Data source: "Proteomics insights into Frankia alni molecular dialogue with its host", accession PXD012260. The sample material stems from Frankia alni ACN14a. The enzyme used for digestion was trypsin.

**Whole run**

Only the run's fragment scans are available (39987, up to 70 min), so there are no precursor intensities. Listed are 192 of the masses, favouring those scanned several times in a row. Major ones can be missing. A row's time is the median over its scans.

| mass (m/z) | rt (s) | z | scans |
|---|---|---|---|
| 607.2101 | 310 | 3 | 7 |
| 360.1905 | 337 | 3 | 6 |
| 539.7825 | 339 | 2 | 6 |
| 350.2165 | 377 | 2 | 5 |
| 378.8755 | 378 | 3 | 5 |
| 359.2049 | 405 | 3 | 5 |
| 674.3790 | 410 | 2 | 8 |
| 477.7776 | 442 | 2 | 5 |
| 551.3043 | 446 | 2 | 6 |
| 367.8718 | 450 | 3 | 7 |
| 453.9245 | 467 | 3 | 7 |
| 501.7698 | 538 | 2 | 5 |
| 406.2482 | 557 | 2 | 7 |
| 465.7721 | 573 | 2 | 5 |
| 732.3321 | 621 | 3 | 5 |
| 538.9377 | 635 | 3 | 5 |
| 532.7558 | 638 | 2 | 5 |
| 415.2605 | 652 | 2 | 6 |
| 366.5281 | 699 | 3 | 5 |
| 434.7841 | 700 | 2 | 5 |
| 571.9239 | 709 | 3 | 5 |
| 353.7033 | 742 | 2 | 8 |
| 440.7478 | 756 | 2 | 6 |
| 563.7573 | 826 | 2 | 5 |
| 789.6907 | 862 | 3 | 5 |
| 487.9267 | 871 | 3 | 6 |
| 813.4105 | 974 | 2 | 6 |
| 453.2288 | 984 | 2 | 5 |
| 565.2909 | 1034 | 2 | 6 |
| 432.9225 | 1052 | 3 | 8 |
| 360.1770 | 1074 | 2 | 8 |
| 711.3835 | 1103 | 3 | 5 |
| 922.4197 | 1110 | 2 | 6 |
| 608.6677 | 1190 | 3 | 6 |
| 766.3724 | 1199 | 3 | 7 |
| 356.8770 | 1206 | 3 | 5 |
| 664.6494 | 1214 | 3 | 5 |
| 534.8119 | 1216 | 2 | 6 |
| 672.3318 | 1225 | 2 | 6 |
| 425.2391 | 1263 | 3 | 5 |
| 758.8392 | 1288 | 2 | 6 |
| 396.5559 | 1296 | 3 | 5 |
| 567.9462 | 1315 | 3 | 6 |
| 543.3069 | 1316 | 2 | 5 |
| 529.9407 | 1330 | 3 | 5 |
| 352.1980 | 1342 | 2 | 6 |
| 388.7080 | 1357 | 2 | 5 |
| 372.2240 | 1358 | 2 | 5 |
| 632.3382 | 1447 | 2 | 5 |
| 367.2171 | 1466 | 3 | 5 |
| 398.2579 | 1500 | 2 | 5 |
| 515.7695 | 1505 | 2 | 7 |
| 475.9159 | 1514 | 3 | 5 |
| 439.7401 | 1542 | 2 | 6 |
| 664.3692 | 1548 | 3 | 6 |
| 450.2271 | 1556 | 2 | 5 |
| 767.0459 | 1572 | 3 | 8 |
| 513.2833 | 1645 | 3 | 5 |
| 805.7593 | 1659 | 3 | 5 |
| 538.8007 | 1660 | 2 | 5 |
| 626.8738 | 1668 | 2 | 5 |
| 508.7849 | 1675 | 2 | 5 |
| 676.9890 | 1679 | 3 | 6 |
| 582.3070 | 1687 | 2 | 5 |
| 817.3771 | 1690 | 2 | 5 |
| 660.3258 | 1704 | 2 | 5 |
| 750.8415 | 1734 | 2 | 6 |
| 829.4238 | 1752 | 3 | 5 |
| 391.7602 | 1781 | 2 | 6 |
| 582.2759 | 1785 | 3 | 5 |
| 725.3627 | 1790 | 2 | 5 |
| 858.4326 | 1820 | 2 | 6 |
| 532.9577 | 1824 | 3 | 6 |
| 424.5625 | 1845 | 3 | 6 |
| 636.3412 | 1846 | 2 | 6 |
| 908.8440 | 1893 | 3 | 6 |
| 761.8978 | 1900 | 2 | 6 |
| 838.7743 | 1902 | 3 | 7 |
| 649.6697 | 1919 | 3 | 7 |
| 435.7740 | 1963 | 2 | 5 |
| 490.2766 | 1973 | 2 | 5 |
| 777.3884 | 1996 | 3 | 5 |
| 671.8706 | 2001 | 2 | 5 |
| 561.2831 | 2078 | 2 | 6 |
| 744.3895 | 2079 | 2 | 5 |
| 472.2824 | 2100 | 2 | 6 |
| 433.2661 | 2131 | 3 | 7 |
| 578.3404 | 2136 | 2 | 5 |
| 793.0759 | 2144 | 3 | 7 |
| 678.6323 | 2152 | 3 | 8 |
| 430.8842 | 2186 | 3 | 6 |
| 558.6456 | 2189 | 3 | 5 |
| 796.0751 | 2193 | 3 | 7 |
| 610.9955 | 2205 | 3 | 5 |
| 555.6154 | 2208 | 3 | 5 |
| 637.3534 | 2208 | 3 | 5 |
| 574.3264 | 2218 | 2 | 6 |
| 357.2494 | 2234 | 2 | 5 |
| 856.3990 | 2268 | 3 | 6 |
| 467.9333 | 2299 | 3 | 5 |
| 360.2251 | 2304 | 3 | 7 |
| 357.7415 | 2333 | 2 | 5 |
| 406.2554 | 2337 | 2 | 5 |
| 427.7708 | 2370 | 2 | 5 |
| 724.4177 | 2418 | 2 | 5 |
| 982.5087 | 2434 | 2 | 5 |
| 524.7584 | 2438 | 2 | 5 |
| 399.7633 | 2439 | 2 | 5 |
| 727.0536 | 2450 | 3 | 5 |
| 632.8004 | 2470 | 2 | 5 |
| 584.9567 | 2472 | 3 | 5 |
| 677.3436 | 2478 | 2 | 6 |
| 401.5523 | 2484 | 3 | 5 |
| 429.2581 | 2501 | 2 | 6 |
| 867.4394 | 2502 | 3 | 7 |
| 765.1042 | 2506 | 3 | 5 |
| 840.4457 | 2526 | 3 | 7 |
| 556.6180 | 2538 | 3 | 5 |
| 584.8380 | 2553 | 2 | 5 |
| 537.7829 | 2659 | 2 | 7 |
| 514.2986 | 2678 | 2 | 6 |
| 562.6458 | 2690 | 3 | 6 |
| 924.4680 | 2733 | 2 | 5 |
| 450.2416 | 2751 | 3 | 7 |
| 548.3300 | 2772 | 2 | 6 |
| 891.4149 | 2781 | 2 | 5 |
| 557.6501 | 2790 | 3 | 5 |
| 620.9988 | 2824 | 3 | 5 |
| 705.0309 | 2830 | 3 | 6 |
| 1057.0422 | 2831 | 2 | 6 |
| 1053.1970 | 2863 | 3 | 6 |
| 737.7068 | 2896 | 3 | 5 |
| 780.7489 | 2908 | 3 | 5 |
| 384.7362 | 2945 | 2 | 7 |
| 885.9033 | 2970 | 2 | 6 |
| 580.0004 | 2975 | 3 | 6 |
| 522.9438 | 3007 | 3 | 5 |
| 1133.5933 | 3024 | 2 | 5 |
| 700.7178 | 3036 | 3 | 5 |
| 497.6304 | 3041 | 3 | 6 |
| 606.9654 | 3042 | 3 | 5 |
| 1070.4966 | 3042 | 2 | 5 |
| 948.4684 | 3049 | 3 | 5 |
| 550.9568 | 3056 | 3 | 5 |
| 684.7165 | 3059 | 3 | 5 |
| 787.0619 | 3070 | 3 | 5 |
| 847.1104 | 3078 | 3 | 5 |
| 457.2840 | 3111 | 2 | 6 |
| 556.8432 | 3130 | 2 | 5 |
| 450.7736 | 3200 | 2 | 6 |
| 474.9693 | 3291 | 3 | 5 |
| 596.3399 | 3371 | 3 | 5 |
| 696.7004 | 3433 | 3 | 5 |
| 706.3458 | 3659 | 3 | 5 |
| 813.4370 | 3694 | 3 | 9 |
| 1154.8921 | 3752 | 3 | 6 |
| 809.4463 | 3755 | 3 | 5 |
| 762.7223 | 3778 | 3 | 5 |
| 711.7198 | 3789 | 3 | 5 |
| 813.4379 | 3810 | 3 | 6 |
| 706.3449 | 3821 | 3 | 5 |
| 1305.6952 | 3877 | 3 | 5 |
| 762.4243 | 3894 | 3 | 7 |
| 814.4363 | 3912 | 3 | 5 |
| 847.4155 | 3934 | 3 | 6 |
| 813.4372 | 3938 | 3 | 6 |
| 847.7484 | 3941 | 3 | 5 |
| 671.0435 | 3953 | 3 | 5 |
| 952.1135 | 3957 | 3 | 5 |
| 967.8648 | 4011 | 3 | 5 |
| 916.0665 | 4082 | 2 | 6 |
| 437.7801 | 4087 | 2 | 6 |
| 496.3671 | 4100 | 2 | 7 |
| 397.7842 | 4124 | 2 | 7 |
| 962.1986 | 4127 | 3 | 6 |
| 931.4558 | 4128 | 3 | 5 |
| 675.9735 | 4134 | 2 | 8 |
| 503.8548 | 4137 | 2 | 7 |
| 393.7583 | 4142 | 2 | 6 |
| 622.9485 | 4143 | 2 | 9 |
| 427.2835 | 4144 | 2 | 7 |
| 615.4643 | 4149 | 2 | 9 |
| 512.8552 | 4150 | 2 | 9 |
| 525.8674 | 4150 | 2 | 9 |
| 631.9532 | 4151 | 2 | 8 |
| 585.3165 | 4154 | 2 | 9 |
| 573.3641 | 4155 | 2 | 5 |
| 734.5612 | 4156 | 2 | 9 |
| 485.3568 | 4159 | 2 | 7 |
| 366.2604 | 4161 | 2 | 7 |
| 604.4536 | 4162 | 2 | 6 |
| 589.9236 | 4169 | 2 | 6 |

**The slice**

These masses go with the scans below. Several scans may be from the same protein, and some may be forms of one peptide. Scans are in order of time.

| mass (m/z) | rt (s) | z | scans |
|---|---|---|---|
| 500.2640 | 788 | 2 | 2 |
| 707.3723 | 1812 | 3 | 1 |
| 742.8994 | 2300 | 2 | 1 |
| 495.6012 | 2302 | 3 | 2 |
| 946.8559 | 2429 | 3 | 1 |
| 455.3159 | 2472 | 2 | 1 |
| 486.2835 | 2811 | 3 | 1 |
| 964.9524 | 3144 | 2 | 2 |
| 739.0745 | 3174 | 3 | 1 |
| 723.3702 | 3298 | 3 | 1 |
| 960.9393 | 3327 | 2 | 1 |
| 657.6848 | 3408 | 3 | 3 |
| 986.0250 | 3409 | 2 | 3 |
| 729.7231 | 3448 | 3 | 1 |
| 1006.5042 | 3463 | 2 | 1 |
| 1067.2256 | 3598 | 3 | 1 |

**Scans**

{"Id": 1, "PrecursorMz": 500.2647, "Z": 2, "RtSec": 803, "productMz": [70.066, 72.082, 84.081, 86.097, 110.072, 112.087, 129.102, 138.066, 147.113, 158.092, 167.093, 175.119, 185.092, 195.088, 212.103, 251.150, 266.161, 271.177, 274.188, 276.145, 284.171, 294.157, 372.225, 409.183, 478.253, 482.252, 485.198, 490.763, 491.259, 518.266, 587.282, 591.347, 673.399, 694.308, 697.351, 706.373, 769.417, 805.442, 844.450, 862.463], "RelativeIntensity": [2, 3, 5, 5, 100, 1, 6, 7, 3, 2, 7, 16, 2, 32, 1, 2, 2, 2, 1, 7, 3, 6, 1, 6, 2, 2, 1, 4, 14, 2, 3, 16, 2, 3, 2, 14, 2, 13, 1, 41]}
Explained peaks: 72.082 [imm. V] | 86.097 [imm. L/I] | 110.072 [imm. H] | 112.087 [imm. R-NH3] | 158.092 [y_1-NH3] | 167.093 [a_2] | 175.119 [y_1] | 195.088 [b_2] | 266.161 [a_3] | 271.177 [y_2-NH3] | 276.145 [b_3-H2O] | 294.157 [b_3] | 372.225 [y_3-NH3] | 409.183 [b_4] | 491.259 [precursor-H2O++] | 591.347 [y_5] | 706.373 [y_6] | 805.442 [y_7] | 844.450 [y_8-H2O] | 862.463 [y_8]
Leading candidate: HGVDTTTIR - secure

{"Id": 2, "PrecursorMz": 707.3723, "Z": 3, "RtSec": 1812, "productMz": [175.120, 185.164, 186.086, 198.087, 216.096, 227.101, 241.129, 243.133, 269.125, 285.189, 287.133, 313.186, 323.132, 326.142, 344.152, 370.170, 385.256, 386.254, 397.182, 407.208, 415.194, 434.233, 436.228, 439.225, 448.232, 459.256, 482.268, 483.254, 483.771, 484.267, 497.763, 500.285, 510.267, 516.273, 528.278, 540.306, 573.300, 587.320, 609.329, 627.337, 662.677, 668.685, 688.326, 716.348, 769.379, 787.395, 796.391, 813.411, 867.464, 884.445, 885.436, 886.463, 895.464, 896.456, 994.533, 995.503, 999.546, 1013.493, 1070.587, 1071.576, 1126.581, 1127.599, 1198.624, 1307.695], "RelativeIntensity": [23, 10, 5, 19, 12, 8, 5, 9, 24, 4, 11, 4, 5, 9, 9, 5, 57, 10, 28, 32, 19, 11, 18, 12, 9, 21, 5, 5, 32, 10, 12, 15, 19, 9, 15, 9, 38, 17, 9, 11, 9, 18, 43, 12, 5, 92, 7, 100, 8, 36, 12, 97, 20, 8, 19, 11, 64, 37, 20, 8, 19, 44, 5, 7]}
Explained peaks: 175.120 [y_1] | 385.256 [y_3] | 397.182 [int TTHG] | 407.208 [y_7++] | 439.225 [b_4] | 448.232 [b_9++] | 482.268 [y_4-H2O] | 483.254 [y_4-NH3] | 497.763 [b_10++] | 500.285 [y_4] | 587.320 [y_5] | 716.348 [y_6] | 796.391 [b_8] | 813.411 [y_7] | 867.464 [a_9] | 884.445 [y_8] | 895.464 [b_9] | 994.533 [b_10] | 1013.493 [y_9] | 1126.581 [y_10] | 1307.695 [b_13]
Leading candidate: VTTHGKDGVVIEAPESDPIR - secure

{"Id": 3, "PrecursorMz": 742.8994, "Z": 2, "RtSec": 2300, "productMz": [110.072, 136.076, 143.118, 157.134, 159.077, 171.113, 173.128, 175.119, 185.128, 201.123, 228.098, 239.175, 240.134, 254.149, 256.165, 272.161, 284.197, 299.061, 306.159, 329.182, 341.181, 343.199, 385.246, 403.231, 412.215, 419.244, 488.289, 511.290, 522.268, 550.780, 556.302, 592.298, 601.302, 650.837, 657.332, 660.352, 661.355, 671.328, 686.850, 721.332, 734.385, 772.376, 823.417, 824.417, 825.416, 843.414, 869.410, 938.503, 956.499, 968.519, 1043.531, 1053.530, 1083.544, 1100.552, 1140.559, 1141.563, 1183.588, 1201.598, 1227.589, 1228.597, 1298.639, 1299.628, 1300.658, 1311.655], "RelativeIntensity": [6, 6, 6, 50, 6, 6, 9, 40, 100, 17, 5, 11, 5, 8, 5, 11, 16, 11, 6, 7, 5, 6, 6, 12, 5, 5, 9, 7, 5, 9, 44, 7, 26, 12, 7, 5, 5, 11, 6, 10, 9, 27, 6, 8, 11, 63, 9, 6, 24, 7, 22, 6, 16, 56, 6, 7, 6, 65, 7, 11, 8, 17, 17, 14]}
Explained peaks: 110.072 [imm. H] | 143.118 [int AV-CO] | 157.134 [a_2] | 159.077 [int TG] | 171.113 [int AV] | 173.128 [int VT-CO] | 175.119 [y_1] | 185.128 [b_2] | 201.123 [int VT] | 254.149 [int AVT-H2O] | 272.161 [int AVT] | 284.197 [b_3] | 306.159 [y_2] | 329.182 [int AVTG] | 385.246 [b_4] | 419.244 [y_3] | 511.290 [b_6-H2O] | 522.268 [y_9++] | 550.780 [y_10++] | 556.302 [y_4] | 592.298 [y_11-H2O++] | 601.302 [y_11++] | 650.837 [y_12++] | 671.328 [y_5] | 734.385 [precursor-NH3++] | 772.376 [y_6] | 843.414 [y_7] | 956.499 [y_8] | 1043.531 [y_9] | 1100.552 [y_10] | 1183.588 [y_11-H2O] | 1201.598 [y_11] | 1300.658 [y_12]
Leading candidate: IAVTGSIATDHLMR - secure

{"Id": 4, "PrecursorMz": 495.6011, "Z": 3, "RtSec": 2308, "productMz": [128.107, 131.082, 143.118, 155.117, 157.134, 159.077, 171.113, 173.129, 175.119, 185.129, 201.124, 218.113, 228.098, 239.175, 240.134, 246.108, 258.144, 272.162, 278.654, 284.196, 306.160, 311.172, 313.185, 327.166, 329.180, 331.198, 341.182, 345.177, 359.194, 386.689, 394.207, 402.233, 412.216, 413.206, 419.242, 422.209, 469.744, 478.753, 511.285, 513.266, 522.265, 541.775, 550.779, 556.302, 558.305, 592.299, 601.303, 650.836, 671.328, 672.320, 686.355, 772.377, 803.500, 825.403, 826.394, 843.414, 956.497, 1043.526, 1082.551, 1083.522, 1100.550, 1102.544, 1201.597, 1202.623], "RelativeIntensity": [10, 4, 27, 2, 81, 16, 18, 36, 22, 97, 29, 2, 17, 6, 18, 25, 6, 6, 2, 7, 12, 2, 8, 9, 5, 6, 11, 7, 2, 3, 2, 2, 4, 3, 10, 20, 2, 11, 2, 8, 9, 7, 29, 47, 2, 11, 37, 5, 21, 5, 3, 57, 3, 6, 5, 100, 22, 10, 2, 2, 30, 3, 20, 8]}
The same neutral mass as scan 3, at another charge and at about the same time. Recurring here: that scan's y_8, y_9, y_9++, y_10, y_10++, y_11, y_11++ and y_12++.
Explained peaks: 131.082 [int TG-CO] | 143.118 [int AV-CO] | 157.134 [a_2] | 159.077 [int TG] | 171.113 [int AV] | 173.129 [int VT-CO] | 175.119 [y_1] | 185.129 [b_2] | 201.124 [int VT] | 228.098 [int TGS-H2O] | 240.134 [int VTG-H2O] | 246.108 [int TGS] | 258.144 [int VTG] | 272.162 [int AVT] | 278.654 [y_4++] | 284.196 [b_3] | 306.160 [y_2] | 327.166 [y_5-H2O++] | 329.180 [int AVTG] | 345.177 [int VTGS] | 359.194 [int TGSI] | 386.689 [y_6++] | 413.206 [y_7-H2O++] | 419.242 [y_3] | 422.209 [y_7++] | 469.744 [y_8-H2O++] | 478.753 [y_8++] | 511.285 [b_6-H2O] | 513.266 [y_9-H2O++] | 522.265 [y_9++] | 541.775 [y_10-H2O++] | 550.779 [y_10++] | 556.302 [y_4] | 592.299 [y_11-H2O++] | 601.303 [y_11++] | 650.836 [y_12++] | 671.328 [y_5] | 686.355 [y_13++] | 772.377 [y_6] | 825.403 [y_7-H2O] | 826.394 [y_7-NH3] | 843.414 [y_7] | 956.497 [y_8] | 1043.526 [y_9] | 1083.522 [y_10-NH3] | 1100.550 [y_10] | 1201.597 [y_11]
Leading candidate: IAVTGSIATDHLMR - secure

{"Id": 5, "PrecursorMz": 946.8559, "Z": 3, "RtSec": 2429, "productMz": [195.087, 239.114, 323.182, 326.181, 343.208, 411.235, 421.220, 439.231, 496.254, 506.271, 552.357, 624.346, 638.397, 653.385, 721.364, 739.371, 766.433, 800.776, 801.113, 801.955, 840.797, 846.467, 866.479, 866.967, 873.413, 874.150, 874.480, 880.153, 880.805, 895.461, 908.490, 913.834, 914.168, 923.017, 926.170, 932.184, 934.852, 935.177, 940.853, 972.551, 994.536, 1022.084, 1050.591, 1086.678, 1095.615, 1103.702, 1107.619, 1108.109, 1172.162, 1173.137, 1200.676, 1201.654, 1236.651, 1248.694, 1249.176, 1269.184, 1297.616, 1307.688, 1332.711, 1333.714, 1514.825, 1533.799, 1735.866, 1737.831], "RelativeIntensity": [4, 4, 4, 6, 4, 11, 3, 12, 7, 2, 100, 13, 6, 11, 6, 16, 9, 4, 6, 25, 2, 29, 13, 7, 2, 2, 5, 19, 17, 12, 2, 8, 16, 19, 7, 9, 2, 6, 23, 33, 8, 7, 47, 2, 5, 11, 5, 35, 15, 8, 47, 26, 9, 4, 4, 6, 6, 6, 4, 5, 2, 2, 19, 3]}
Relative to scan 2, this peptide measures about 718.45 Da heavier. Shared peaks include that scan's b_4, b_9, b_10 and b_13. Moved by the same mass, divided by the ion's charge: that scan's y_3 to 1103.702 (y_10 here), y_7++ to 766.433 (y_14++ here).
Explained peaks: 195.087 [int HG] | 239.114 [int TH] | 323.182 [int HGK] | 326.181 [y_3-NH3] | 343.208 [y_3] | 411.235 [a_4] | 421.220 [b_4-H2O] | 439.231 [b_4] | 496.254 [b_5] | 552.357 [y_10++] | 624.346 [b_6] | 638.397 [y_6] | 653.385 [y_12++] | 721.364 [b_7-H2O] | 739.371 [b_7] | 766.433 [y_14++] | 801.955 [y_15++] | 846.467 [y_24+++] | 866.479 [y_16++] | 880.153 [y_25+++] | 895.461 [b_9] | 913.834 [y_26+++] | 914.168 [y_26+++ iso1] | 923.017 [y_17++] | 940.853 [precursor-H2O+++] | 972.551 [y_18++] | 994.536 [b_10] | 1022.084 [y_19++] | 1050.591 [y_20++] | 1086.678 [y_10-NH3] | 1103.702 [y_10] | 1107.619 [b_11] | 1108.109 [y_21++] | 1172.162 [y_22++] | 1200.676 [y_23++] | 1236.651 [b_12] | 1248.694 [b_24++] | 1269.184 [y_24++] | 1307.688 [b_13] | 1332.711 [b_26++] | 1514.825 [y_14-NH3] | 1533.799 [b_15] | 1735.866 [b_17]
Leading candidate: VTTHGKDGVVIEAPESDPIRVPVVPAR - secure

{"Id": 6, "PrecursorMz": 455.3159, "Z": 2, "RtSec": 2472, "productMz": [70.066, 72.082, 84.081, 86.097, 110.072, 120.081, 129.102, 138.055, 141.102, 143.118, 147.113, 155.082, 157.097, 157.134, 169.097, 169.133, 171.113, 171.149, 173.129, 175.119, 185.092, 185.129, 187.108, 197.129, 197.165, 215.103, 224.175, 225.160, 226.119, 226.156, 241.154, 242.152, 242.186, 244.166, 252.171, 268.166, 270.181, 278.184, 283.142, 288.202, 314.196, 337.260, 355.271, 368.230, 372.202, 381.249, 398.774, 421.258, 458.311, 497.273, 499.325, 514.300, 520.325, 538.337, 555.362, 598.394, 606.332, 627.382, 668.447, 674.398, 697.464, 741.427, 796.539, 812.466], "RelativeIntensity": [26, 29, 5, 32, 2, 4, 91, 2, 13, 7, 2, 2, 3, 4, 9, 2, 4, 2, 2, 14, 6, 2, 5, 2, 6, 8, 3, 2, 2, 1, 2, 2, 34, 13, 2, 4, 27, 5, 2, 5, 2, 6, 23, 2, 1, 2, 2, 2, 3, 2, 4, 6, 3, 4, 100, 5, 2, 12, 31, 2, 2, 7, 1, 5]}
Explained peaks: 70.066 [imm. P] | 84.081 [imm. K-NH3] | 86.097 [imm. L/I] | 143.118 [int GL-CO] | 155.082 [int PG] | 171.113 [int GL] | 175.119 [y_1] | 224.175 [b_2-H2O] | 225.160 [b_2-NH3] | 242.186 [b_2] | 268.166 [int IPG] | 278.184 [y_5++] | 288.202 [y_2] | 337.260 [b_3-H2O] | 355.271 [b_3] | 381.249 [int IPGL] | 398.774 [y_7++] | 458.311 [y_4] | 538.337 [y_5-NH3] | 555.362 [y_5] | 668.447 [y_6] | 796.539 [y_7]
Leading candidate: IKIPGLLR - secure

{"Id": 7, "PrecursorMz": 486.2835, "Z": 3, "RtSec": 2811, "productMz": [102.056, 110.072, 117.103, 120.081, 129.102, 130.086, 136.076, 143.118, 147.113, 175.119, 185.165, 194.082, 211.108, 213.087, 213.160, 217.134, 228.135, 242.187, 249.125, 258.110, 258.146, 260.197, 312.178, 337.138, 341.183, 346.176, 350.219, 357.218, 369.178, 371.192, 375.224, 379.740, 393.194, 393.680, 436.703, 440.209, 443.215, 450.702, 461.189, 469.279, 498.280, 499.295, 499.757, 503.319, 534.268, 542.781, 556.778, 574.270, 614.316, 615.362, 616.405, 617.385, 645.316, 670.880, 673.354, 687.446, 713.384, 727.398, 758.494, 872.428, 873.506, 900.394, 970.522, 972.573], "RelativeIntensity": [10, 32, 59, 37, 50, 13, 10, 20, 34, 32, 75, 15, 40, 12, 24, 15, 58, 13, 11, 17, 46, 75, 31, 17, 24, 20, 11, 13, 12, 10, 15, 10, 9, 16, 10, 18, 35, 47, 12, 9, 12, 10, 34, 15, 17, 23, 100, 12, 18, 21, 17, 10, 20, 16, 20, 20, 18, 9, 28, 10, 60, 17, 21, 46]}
Explained peaks: 129.102 [y_1-H2O] | 130.086 [y_1-NH3] | 147.113 [y_1] | 211.108 [b_2-NH3] | 228.135 [b_2] | 242.187 [y_2-H2O] | 258.110 [int DAA] | 258.146 [int SGI] | 260.197 [y_2] | 357.218 [y_3-H2O] | 371.192 [int DAAL] | 375.224 [y_3] | 379.740 [y_7++] | 503.319 [y_4] | 615.362 [y_12++] | 616.405 [y_5] | 670.880 [y_13-NH3++] | 687.446 [y_6] | 873.506 [y_8] | 972.573 [y_9]
Leading candidate: VQSGIVDAALKDLK - secure

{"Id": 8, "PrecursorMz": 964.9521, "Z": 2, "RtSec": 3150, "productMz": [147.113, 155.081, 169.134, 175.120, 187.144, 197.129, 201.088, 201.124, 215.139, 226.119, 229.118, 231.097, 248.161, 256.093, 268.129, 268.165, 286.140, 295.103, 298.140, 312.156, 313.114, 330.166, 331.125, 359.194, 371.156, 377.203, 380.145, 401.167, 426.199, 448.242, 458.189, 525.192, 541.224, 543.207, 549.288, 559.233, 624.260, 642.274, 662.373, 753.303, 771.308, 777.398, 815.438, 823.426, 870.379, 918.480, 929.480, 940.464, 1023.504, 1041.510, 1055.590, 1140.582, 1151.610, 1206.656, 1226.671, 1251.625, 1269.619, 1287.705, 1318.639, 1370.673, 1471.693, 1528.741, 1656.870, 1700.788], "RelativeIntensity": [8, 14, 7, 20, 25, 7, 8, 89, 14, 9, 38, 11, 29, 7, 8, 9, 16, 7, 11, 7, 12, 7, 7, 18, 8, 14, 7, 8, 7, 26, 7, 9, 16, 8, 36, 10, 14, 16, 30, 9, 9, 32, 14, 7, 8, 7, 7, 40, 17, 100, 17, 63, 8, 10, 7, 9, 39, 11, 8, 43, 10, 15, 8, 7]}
Explained peaks: 147.113 [y_1] | 187.144 [int LT-CO] | 197.129 [int LT-H2O] | 201.088 [int AE] | 201.124 [a_2] | 215.139 [int LT] | 229.118 [b_2] | 231.097 [int TE] | 248.161 [y_2] | 268.129 [b_3-H2O] | 286.140 [b_3] | 312.156 [int TEV-H2O] | 330.166 [int TEV] | 331.125 [int GDGT] | 359.194 [y_3-H2O] | 377.203 [y_3] | 380.145 [int TYD] | 401.167 [b_4] | 448.242 [y_4] | 458.189 [b_5] | 541.224 [b_6-H2O] | 549.288 [y_5] | 559.233 [b_6] | 642.274 [b_7-H2O] | 662.373 [y_6] | 777.398 [y_7] | 870.379 [b_9-H2O] | 940.464 [y_8] | 1023.504 [y_9-H2O] | 1041.510 [y_9] | 1140.582 [y_10] | 1269.619 [y_11] | 1370.673 [y_12] | 1528.741 [y_14] | 1700.788 [y_16]
Leading candidate: DLGDGTTEVTYDLTAETK - secure

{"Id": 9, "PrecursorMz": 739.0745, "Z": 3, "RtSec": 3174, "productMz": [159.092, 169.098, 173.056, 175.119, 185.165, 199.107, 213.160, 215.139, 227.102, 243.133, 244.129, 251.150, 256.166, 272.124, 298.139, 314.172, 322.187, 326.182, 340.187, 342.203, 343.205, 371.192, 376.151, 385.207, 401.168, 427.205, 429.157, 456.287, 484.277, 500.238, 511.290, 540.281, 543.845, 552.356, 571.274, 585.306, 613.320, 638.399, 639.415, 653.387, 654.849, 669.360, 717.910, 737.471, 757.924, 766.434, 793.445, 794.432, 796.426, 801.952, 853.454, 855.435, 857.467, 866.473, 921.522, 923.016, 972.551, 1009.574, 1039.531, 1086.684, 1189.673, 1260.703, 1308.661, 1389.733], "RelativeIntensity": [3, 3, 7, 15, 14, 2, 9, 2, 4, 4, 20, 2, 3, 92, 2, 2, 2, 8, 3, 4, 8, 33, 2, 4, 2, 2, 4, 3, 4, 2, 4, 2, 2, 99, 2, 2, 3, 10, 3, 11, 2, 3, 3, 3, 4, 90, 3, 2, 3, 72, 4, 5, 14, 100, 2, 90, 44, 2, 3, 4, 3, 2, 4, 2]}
Compared with scan 5, the neutral mass is about 623.34 Da lighter. Recurring here: that scan's y_6, y_10++, y_12++, y_14++, y_15++, y_16++, y_17++ and y_18++. Shifted by that mass: that scan's b_9 to 272.124 (b_3 here), b_10 to 371.192 (b_4 here), b_11 to 484.277 (b_5 here), b_12 to 613.320 (b_6 here).
Explained peaks: 169.098 [int AP] | 173.056 [b_2] | 175.119 [y_1] | 185.165 [int VI-CO] | 199.107 [int PE-CO] | 213.160 [int VI] | 215.139 [int IE-CO] | 227.102 [int PE] | 243.133 [int IE] | 244.129 [a_3] | 256.166 [int GVV] | 272.124 [b_3] | 298.139 [int EAP] | 314.172 [int IEA] | 326.182 [y_3-NH3] | 342.203 [int VIE] | 371.192 [b_4] | 484.277 [b_5] | 543.845 [y_10-NH3++] | 552.356 [y_10++] | 613.320 [b_6] | 638.399 [y_6] | 653.387 [y_12++] | 717.910 [y_13++] | 737.471 [y_7] | 757.924 [y_14-NH3++] | 766.434 [y_14++] | 793.445 [y_15-NH3++] | 801.952 [y_15++] | 857.467 [y_16-H2O++] | 866.473 [y_16++] | 923.016 [y_17++] | 972.551 [y_18++] | 1086.684 [y_10-NH3]
Leading candidate: DGVVIEAPESDPIRVPVVPAR - secure

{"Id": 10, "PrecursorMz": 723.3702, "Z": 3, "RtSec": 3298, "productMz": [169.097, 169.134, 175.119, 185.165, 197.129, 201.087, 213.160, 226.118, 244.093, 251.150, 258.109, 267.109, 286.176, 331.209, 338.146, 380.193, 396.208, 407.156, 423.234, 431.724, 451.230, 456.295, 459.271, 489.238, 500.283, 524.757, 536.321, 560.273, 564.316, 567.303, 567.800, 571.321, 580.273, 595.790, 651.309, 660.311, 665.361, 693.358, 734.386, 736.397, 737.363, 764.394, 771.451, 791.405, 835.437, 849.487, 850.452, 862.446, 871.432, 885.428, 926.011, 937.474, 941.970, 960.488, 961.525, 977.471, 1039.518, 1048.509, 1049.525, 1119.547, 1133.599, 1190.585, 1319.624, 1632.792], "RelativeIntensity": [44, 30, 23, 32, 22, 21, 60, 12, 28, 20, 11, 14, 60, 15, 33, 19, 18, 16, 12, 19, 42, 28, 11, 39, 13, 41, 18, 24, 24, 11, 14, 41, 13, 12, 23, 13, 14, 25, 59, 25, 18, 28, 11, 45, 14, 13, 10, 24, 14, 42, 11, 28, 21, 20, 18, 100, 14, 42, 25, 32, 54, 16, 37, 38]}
Explained peaks: 169.097 [int PA] | 201.087 [int EA] | 244.093 [int GAD] | 251.150 [int HL] | 258.109 [int ADA] | 267.109 [int EH] | 286.176 [y_3] | 338.146 [int AEH] | 380.193 [int EHL] | 396.208 [b_7++] | 407.156 [int YGAD] | 431.724 [b_8++] | 451.230 [int IAEH] | 489.238 [b_9++] | 500.283 [b_4] | 524.757 [b_10++] | 536.321 [y_5] | 560.273 [b_11++] | 571.321 [b_5] | 595.790 [b_12++] | 651.309 [b_13-H2O++] | 660.311 [b_13++] | 665.361 [y_6] | 734.386 [b_6] | 736.397 [y_7] | 791.405 [b_7] | 849.487 [y_8] | 862.446 [b_8] | 885.428 [b_17++] | 941.970 [b_18++] | 977.471 [b_9] | 1048.509 [b_10] | 1119.547 [b_11] | 1190.585 [b_12] | 1319.624 [b_13] | 1632.792 [b_16]
Leading candidate: RITEAYGADAAAEIAEHLPAV - secure
Further peaks fit a co-eluting peptide: IVVPVSIYDAVNR [z=2] - 175.119 [y_1] | 213.160 [b_2] | 459.271 [y_4] | 737.363 [y_6] | 937.474 [y_8] | 1133.599 [y_10]

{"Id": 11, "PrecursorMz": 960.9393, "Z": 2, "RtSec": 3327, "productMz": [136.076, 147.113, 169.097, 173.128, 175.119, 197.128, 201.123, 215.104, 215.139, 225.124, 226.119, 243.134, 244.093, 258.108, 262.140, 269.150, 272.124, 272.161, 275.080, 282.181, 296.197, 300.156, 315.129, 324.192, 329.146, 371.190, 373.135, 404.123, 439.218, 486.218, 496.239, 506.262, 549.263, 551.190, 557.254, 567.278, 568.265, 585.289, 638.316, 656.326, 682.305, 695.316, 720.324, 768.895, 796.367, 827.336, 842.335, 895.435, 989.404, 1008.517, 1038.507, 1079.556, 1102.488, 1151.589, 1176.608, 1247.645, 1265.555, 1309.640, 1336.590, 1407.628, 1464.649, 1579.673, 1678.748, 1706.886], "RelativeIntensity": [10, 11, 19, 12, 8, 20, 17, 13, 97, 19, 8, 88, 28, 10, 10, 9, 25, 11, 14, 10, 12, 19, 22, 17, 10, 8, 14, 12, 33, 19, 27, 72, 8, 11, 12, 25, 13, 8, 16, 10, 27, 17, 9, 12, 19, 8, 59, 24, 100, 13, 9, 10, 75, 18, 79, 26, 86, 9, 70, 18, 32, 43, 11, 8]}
Explained peaks: 136.076 [imm. Y] | 147.113 [y_1] | 215.104 [int VD] | 215.139 [a_2] | 225.124 [b_2-H2O] | 243.134 [b_2] | 244.093 [int NE] | 272.124 [int VDG] | 275.080 [int C(cam)N] | 315.129 [int DGAA] | 324.192 [b_3-H2O] | 404.123 [int C(cam)NE] | 439.218 [y_3] | 496.239 [b_5-H2O] | 551.190 [int FC(cam)NE] | 567.278 [b_6-H2O] | 568.265 [y_4] | 585.289 [b_6] | 638.316 [b_7-H2O] | 656.326 [b_7] | 682.305 [y_5] | 695.316 [y_11-H2O++] | 842.335 [y_6] | 989.404 [y_7] | 1102.488 [y_8] | 1265.555 [y_9] | 1336.590 [y_10] | 1407.628 [y_11] | 1464.649 [y_12] | 1579.673 [y_13] | 1678.748 [y_14]
Leading candidate: ELVDGAAYLFC(cam)NEYEK - secure

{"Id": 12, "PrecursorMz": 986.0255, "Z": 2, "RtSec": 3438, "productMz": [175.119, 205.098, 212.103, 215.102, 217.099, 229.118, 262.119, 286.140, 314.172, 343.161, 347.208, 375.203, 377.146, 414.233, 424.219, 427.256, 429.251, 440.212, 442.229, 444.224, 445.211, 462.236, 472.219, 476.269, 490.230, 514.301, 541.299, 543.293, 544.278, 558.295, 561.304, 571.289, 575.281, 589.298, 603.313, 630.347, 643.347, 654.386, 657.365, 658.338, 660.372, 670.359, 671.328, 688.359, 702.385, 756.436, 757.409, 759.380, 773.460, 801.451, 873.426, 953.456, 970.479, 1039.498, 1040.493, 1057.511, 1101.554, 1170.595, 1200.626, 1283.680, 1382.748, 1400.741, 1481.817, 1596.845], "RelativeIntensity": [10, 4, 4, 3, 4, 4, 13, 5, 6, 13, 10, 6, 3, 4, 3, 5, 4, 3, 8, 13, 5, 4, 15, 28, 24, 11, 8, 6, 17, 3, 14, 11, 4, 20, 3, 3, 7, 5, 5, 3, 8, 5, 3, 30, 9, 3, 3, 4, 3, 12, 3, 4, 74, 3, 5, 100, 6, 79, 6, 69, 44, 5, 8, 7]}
Explained peaks: 175.119 [y_1] | 205.098 [b_2] | 212.103 [int PN] | 215.102 [int DV] | 229.118 [int LD] | 262.119 [b_3] | 286.140 [int GLD] | 314.172 [int DVV] | 343.161 [int GGLD] | 347.208 [a_4] | 375.203 [b_4] | 427.256 [int LDVV] | 462.236 [a_5] | 472.219 [b_5-H2O] | 476.269 [y_4] | 490.230 [b_5] | 561.304 [a_6] | 571.289 [b_6-H2O] | 589.298 [b_6] | 670.359 [b_7-H2O] | 759.380 [y_7] | 773.460 [a_8] | 801.451 [b_8] | 873.426 [y_8] | 953.456 [y_9-NH3] | 970.479 [y_9] | 1039.498 [y_10-H2O] | 1040.493 [y_10-NH3] | 1057.511 [y_10] | 1170.595 [y_11] | 1382.748 [y_13] | 1481.817 [y_14] | 1596.845 [y_15]
Leading candidate: FGGLDVVIISPNAPDAMVR - secure
Further peaks fit a co-eluting peptide: AGETVITVVGNLTSDPELR [z=2] - 514.301 [y_4] | 1101.554 [y_10] | 1200.626 [y_11] | 1400.741 [y_13]

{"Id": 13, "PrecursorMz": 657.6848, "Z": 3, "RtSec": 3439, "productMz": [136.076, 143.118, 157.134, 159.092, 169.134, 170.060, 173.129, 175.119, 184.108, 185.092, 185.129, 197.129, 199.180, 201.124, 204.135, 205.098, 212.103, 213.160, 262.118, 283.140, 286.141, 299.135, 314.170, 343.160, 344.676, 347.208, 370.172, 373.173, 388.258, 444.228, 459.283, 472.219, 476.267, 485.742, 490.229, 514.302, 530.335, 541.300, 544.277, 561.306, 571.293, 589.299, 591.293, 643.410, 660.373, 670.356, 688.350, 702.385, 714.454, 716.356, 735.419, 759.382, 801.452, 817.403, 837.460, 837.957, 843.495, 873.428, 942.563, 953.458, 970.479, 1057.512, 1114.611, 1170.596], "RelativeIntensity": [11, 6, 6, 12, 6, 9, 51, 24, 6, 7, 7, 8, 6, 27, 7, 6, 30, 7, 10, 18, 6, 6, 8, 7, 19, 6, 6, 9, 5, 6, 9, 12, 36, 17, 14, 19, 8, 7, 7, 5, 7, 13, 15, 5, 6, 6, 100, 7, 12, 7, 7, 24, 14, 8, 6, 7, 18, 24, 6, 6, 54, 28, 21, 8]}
Same neutral mass as scan 12, in a different charge state and at about the same time. Shared peaks include scan 12's b_8, y_1, y_4, y_7, y_8, y_9, y_10 and y_11.
Explained peaks: 173.129 [int IS-CO] | 175.119 [y_1] | 184.108 [int PN-CO] | 185.092 [int SP] | 201.124 [int IS] | 205.098 [b_2] | 212.103 [int PN] | 213.160 [int VI] | 262.118 [b_3] | 283.140 [int PNA] | 286.141 [int GLD] | 299.135 [int SPN] | 314.170 [int DVV] | 343.160 [int GGLD] | 344.676 [y_6++] | 370.172 [int SPNA] | 472.219 [b_5-H2O] | 476.267 [y_4] | 485.742 [y_9++] | 490.229 [b_5] | 561.306 [a_6] | 571.293 [b_6-H2O] | 589.299 [b_6] | 591.293 [y_5] | 670.356 [b_7-H2O] | 688.350 [y_6] | 759.382 [y_7] | 801.452 [b_8] | 873.428 [y_8] | 953.458 [y_9-NH3] | 970.479 [y_9] | 1057.512 [y_10] | 1170.596 [y_11]
Leading candidate: FGGLDVVIISPNAPDAMVR - secure

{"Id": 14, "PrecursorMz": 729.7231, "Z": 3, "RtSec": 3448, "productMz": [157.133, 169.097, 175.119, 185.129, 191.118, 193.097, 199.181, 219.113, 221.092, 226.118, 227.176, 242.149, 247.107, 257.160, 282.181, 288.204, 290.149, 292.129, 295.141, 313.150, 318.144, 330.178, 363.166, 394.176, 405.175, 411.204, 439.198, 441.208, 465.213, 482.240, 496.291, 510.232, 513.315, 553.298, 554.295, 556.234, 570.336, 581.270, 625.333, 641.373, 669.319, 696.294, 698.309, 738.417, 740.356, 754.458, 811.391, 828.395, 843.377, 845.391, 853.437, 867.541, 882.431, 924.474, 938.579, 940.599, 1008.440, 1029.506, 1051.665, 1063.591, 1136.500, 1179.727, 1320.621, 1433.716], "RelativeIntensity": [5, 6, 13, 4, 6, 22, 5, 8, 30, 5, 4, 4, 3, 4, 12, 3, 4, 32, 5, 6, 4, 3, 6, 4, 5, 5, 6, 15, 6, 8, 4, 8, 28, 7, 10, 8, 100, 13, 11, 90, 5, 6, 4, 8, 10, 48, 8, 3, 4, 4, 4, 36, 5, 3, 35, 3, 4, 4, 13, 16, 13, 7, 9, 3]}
Explained peaks: 157.133 [int LA-CO] | 175.119 [y_1] | 185.129 [int LA] | 191.118 [int AF-CO] | 193.097 [a_2] | 199.181 [int LL-CO] | 219.113 [int AF] | 221.092 [b_2] | 226.118 [int PQ] | 227.176 [int LL] | 242.149 [int QL] | 257.160 [y_4++] | 288.204 [y_2] | 290.149 [int AFA] | 292.129 [b_3] | 295.141 [int PSQ-H2O] | 313.150 [int PSQ] | 405.175 [int FAAD] | 411.204 [a_4] | 439.198 [b_4] | 441.208 [int PSQQ] | 482.240 [a_5] | 496.291 [y_4-NH3] | 510.232 [b_5] | 513.315 [y_4] | 554.295 [int PSQQL] | 570.336 [y_5] | 581.270 [b_6] | 625.333 [int PSQQLA] | 641.373 [y_6] | 696.294 [b_7] | 754.458 [y_7] | 867.541 [y_8] | 938.579 [y_9] | 1008.440 [b_10] | 1051.665 [y_10] | 1136.500 [b_11] | 1179.727 [y_11] | 1320.621 [b_13] | 1433.716 [b_14]
Leading candidate: GYAFAADPSQQLALLAGPQIR - secure

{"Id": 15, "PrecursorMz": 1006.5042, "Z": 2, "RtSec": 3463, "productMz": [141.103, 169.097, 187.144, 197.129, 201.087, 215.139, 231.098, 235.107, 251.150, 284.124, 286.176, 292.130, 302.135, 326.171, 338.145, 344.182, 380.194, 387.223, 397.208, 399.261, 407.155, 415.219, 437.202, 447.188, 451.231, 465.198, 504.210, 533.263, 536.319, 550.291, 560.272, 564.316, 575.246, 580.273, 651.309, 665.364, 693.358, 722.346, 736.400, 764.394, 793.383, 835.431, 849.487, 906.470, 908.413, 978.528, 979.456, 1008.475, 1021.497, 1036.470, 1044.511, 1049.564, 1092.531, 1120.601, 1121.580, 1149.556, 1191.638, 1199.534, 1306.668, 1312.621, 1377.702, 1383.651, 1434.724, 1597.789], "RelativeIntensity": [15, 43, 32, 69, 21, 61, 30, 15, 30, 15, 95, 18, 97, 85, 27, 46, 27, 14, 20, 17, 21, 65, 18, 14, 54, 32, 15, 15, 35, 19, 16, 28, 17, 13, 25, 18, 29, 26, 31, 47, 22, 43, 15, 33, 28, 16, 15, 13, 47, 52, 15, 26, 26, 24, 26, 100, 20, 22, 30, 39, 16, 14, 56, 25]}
Compared with scan 10, the neutral mass is about 156.09 Da lighter. The peaks in common include scan 10's y_3, y_5, y_6, y_7 and y_8. Shifted by that mass: scan 10's b_4 to 344.182 (b_3 here), b_5 to 415.219 (b_4 here).
Explained peaks: 141.103 [int PA-CO] | 169.097 [int PA] | 187.144 [a_2] | 197.129 [b_2-H2O] | 201.087 [int EA] | 215.139 [b_2] | 231.098 [int TE] | 235.107 [int AY] | 251.150 [int HL] | 284.124 [int TEA-H2O] | 286.176 [y_3] | 292.130 [int AYG] | 302.135 [int TEA] | 326.171 [b_3-H2O] | 338.145 [int AEH] | 344.182 [b_3] | 380.194 [int EHL] | 387.223 [a_4] | 397.208 [b_4-H2O] | 399.261 [y_4] | 407.155 [int YGAD] | 415.219 [b_4] | 451.231 [int IAEH] | 465.198 [int TEAY] | 536.319 [y_5] | 560.272 [b_5-H2O] | 665.364 [y_6] | 736.400 [y_7] | 849.487 [y_8] | 978.528 [y_9] | 1049.564 [y_10] | 1120.601 [y_11] | 1191.638 [y_12] | 1306.668 [y_13] | 1377.702 [y_14] | 1434.724 [y_15] | 1597.789 [y_16]
Leading candidate: ITEAYGADAAAEIAEHLPAV - secure

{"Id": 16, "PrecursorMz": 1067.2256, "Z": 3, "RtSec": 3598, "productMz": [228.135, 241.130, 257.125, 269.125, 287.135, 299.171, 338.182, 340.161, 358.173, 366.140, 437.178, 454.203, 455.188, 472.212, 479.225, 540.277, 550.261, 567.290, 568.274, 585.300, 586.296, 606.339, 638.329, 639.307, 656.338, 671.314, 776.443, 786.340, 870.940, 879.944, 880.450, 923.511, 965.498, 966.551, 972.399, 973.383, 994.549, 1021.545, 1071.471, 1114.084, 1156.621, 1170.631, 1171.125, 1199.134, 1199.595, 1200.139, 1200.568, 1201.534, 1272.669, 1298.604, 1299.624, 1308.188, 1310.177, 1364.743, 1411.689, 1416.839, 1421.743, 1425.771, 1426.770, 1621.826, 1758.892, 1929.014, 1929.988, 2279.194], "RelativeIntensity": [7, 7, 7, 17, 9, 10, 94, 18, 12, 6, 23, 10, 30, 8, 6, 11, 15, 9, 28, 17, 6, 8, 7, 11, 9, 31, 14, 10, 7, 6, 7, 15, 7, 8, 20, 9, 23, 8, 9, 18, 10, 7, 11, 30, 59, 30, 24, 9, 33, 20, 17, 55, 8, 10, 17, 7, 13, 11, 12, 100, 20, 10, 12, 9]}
Explained peaks: 228.135 [int NI] | 257.125 [int AAN] | 269.125 [b_4-H2O] | 287.135 [b_4] | 299.171 [int ANI] | 338.182 [y_2] | 340.161 [b_5-H2O] | 358.173 [b_5] | 454.203 [b_6-H2O] | 455.188 [b_6-NH3] | 472.212 [b_6] | 567.290 [b_7-H2O] | 568.274 [b_7-NH3] | 585.300 [b_7] | 638.329 [b_8-H2O] | 639.307 [b_8-NH3] | 656.338 [b_8] | 671.314 [y_5] | 786.340 [y_6] | 870.940 [y_16-H2O++] | 879.944 [y_16++] | 880.450 [y_16++ iso1] | 972.399 [y_8] | 1021.545 [y_19++] | 1071.471 [y_9] | 1114.084 [y_21++] | 1170.631 [y_22++] | 1171.125 [y_22++ iso1] | 1199.134 [y_23++] | 1272.669 [y_24++] | 1298.604 [y_12] | 1308.188 [y_25++] | 1364.743 [y_26++] | 1411.689 [y_13] | 1421.743 [y_27++] | 1621.826 [y_15] | 1758.892 [y_16] | 1929.014 [y_18]
Leading candidate: GGTAANIAFGLGQLGLHPILVGAVGEDFADYR - secure

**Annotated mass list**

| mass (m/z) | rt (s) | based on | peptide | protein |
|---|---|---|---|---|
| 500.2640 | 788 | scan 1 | HGVDTTTIR | adoK |
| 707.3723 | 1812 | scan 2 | VTTHGKDGVVIEAPESDPIR | adoK |
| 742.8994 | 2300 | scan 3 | IAVTGSIATDHLMR | adoK |
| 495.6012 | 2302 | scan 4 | IAVTGSIATDHLMR | adoK |
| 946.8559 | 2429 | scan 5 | VTTHGKDGVVIEAPESDPIRVPVVPAR | adoK |
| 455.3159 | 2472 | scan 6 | IKIPGLLR | Coenzyme Q-binding protein COQ10 START domain-containing protein (Q0RFK7) |
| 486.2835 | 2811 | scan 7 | VQSGIVDAALKDLK | Coenzyme Q-binding protein COQ10 START domain-containing protein (Q0RFK7) |
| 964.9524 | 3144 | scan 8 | DLGDGTTEVTYDLTAETK | Coenzyme Q-binding protein COQ10 START domain-containing protein (Q0RFK7) |
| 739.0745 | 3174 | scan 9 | DGVVIEAPESDPIRVPVVPAR | adoK |
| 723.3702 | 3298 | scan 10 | RITEAYGADAAAEIAEHLPAV | adoK |
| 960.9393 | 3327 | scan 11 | ELVDGAAYLFC(cam)NEYEK | adoK |
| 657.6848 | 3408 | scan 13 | FGGLDVVIISPNAPDAMVR | adoK |
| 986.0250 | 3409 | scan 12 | FGGLDVVIISPNAPDAMVR | adoK |
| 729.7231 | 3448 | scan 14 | GYAFAADPSQQLALLAGPQIR | adoK |
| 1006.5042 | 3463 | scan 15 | ITEAYGADAAAEIAEHLPAV | adoK |
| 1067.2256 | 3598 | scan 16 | GGTAANIAFGLGQLGLHPILVGAVGEDFADYR | adoK |

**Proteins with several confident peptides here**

- Scans 1, 2, 3, 4, 5, 9, 10, 11, 12, 13, 14, 15 and 16: 11 peptides of Adenosine kinase (adoK, Q0RFH7). These scans cover residues 10-23, 54-85, 91-99, 143-161, 170-206, 228-254 and 313-333 of its 333 residues.
- Scans 6, 7 and 8: 3 peptides of Coenzyme Q-binding protein COQ10 START domain-containing protein (FRAAL5096, Q0RFK7). These scans cover residues 98-123 and 126-139 of its 144 residues.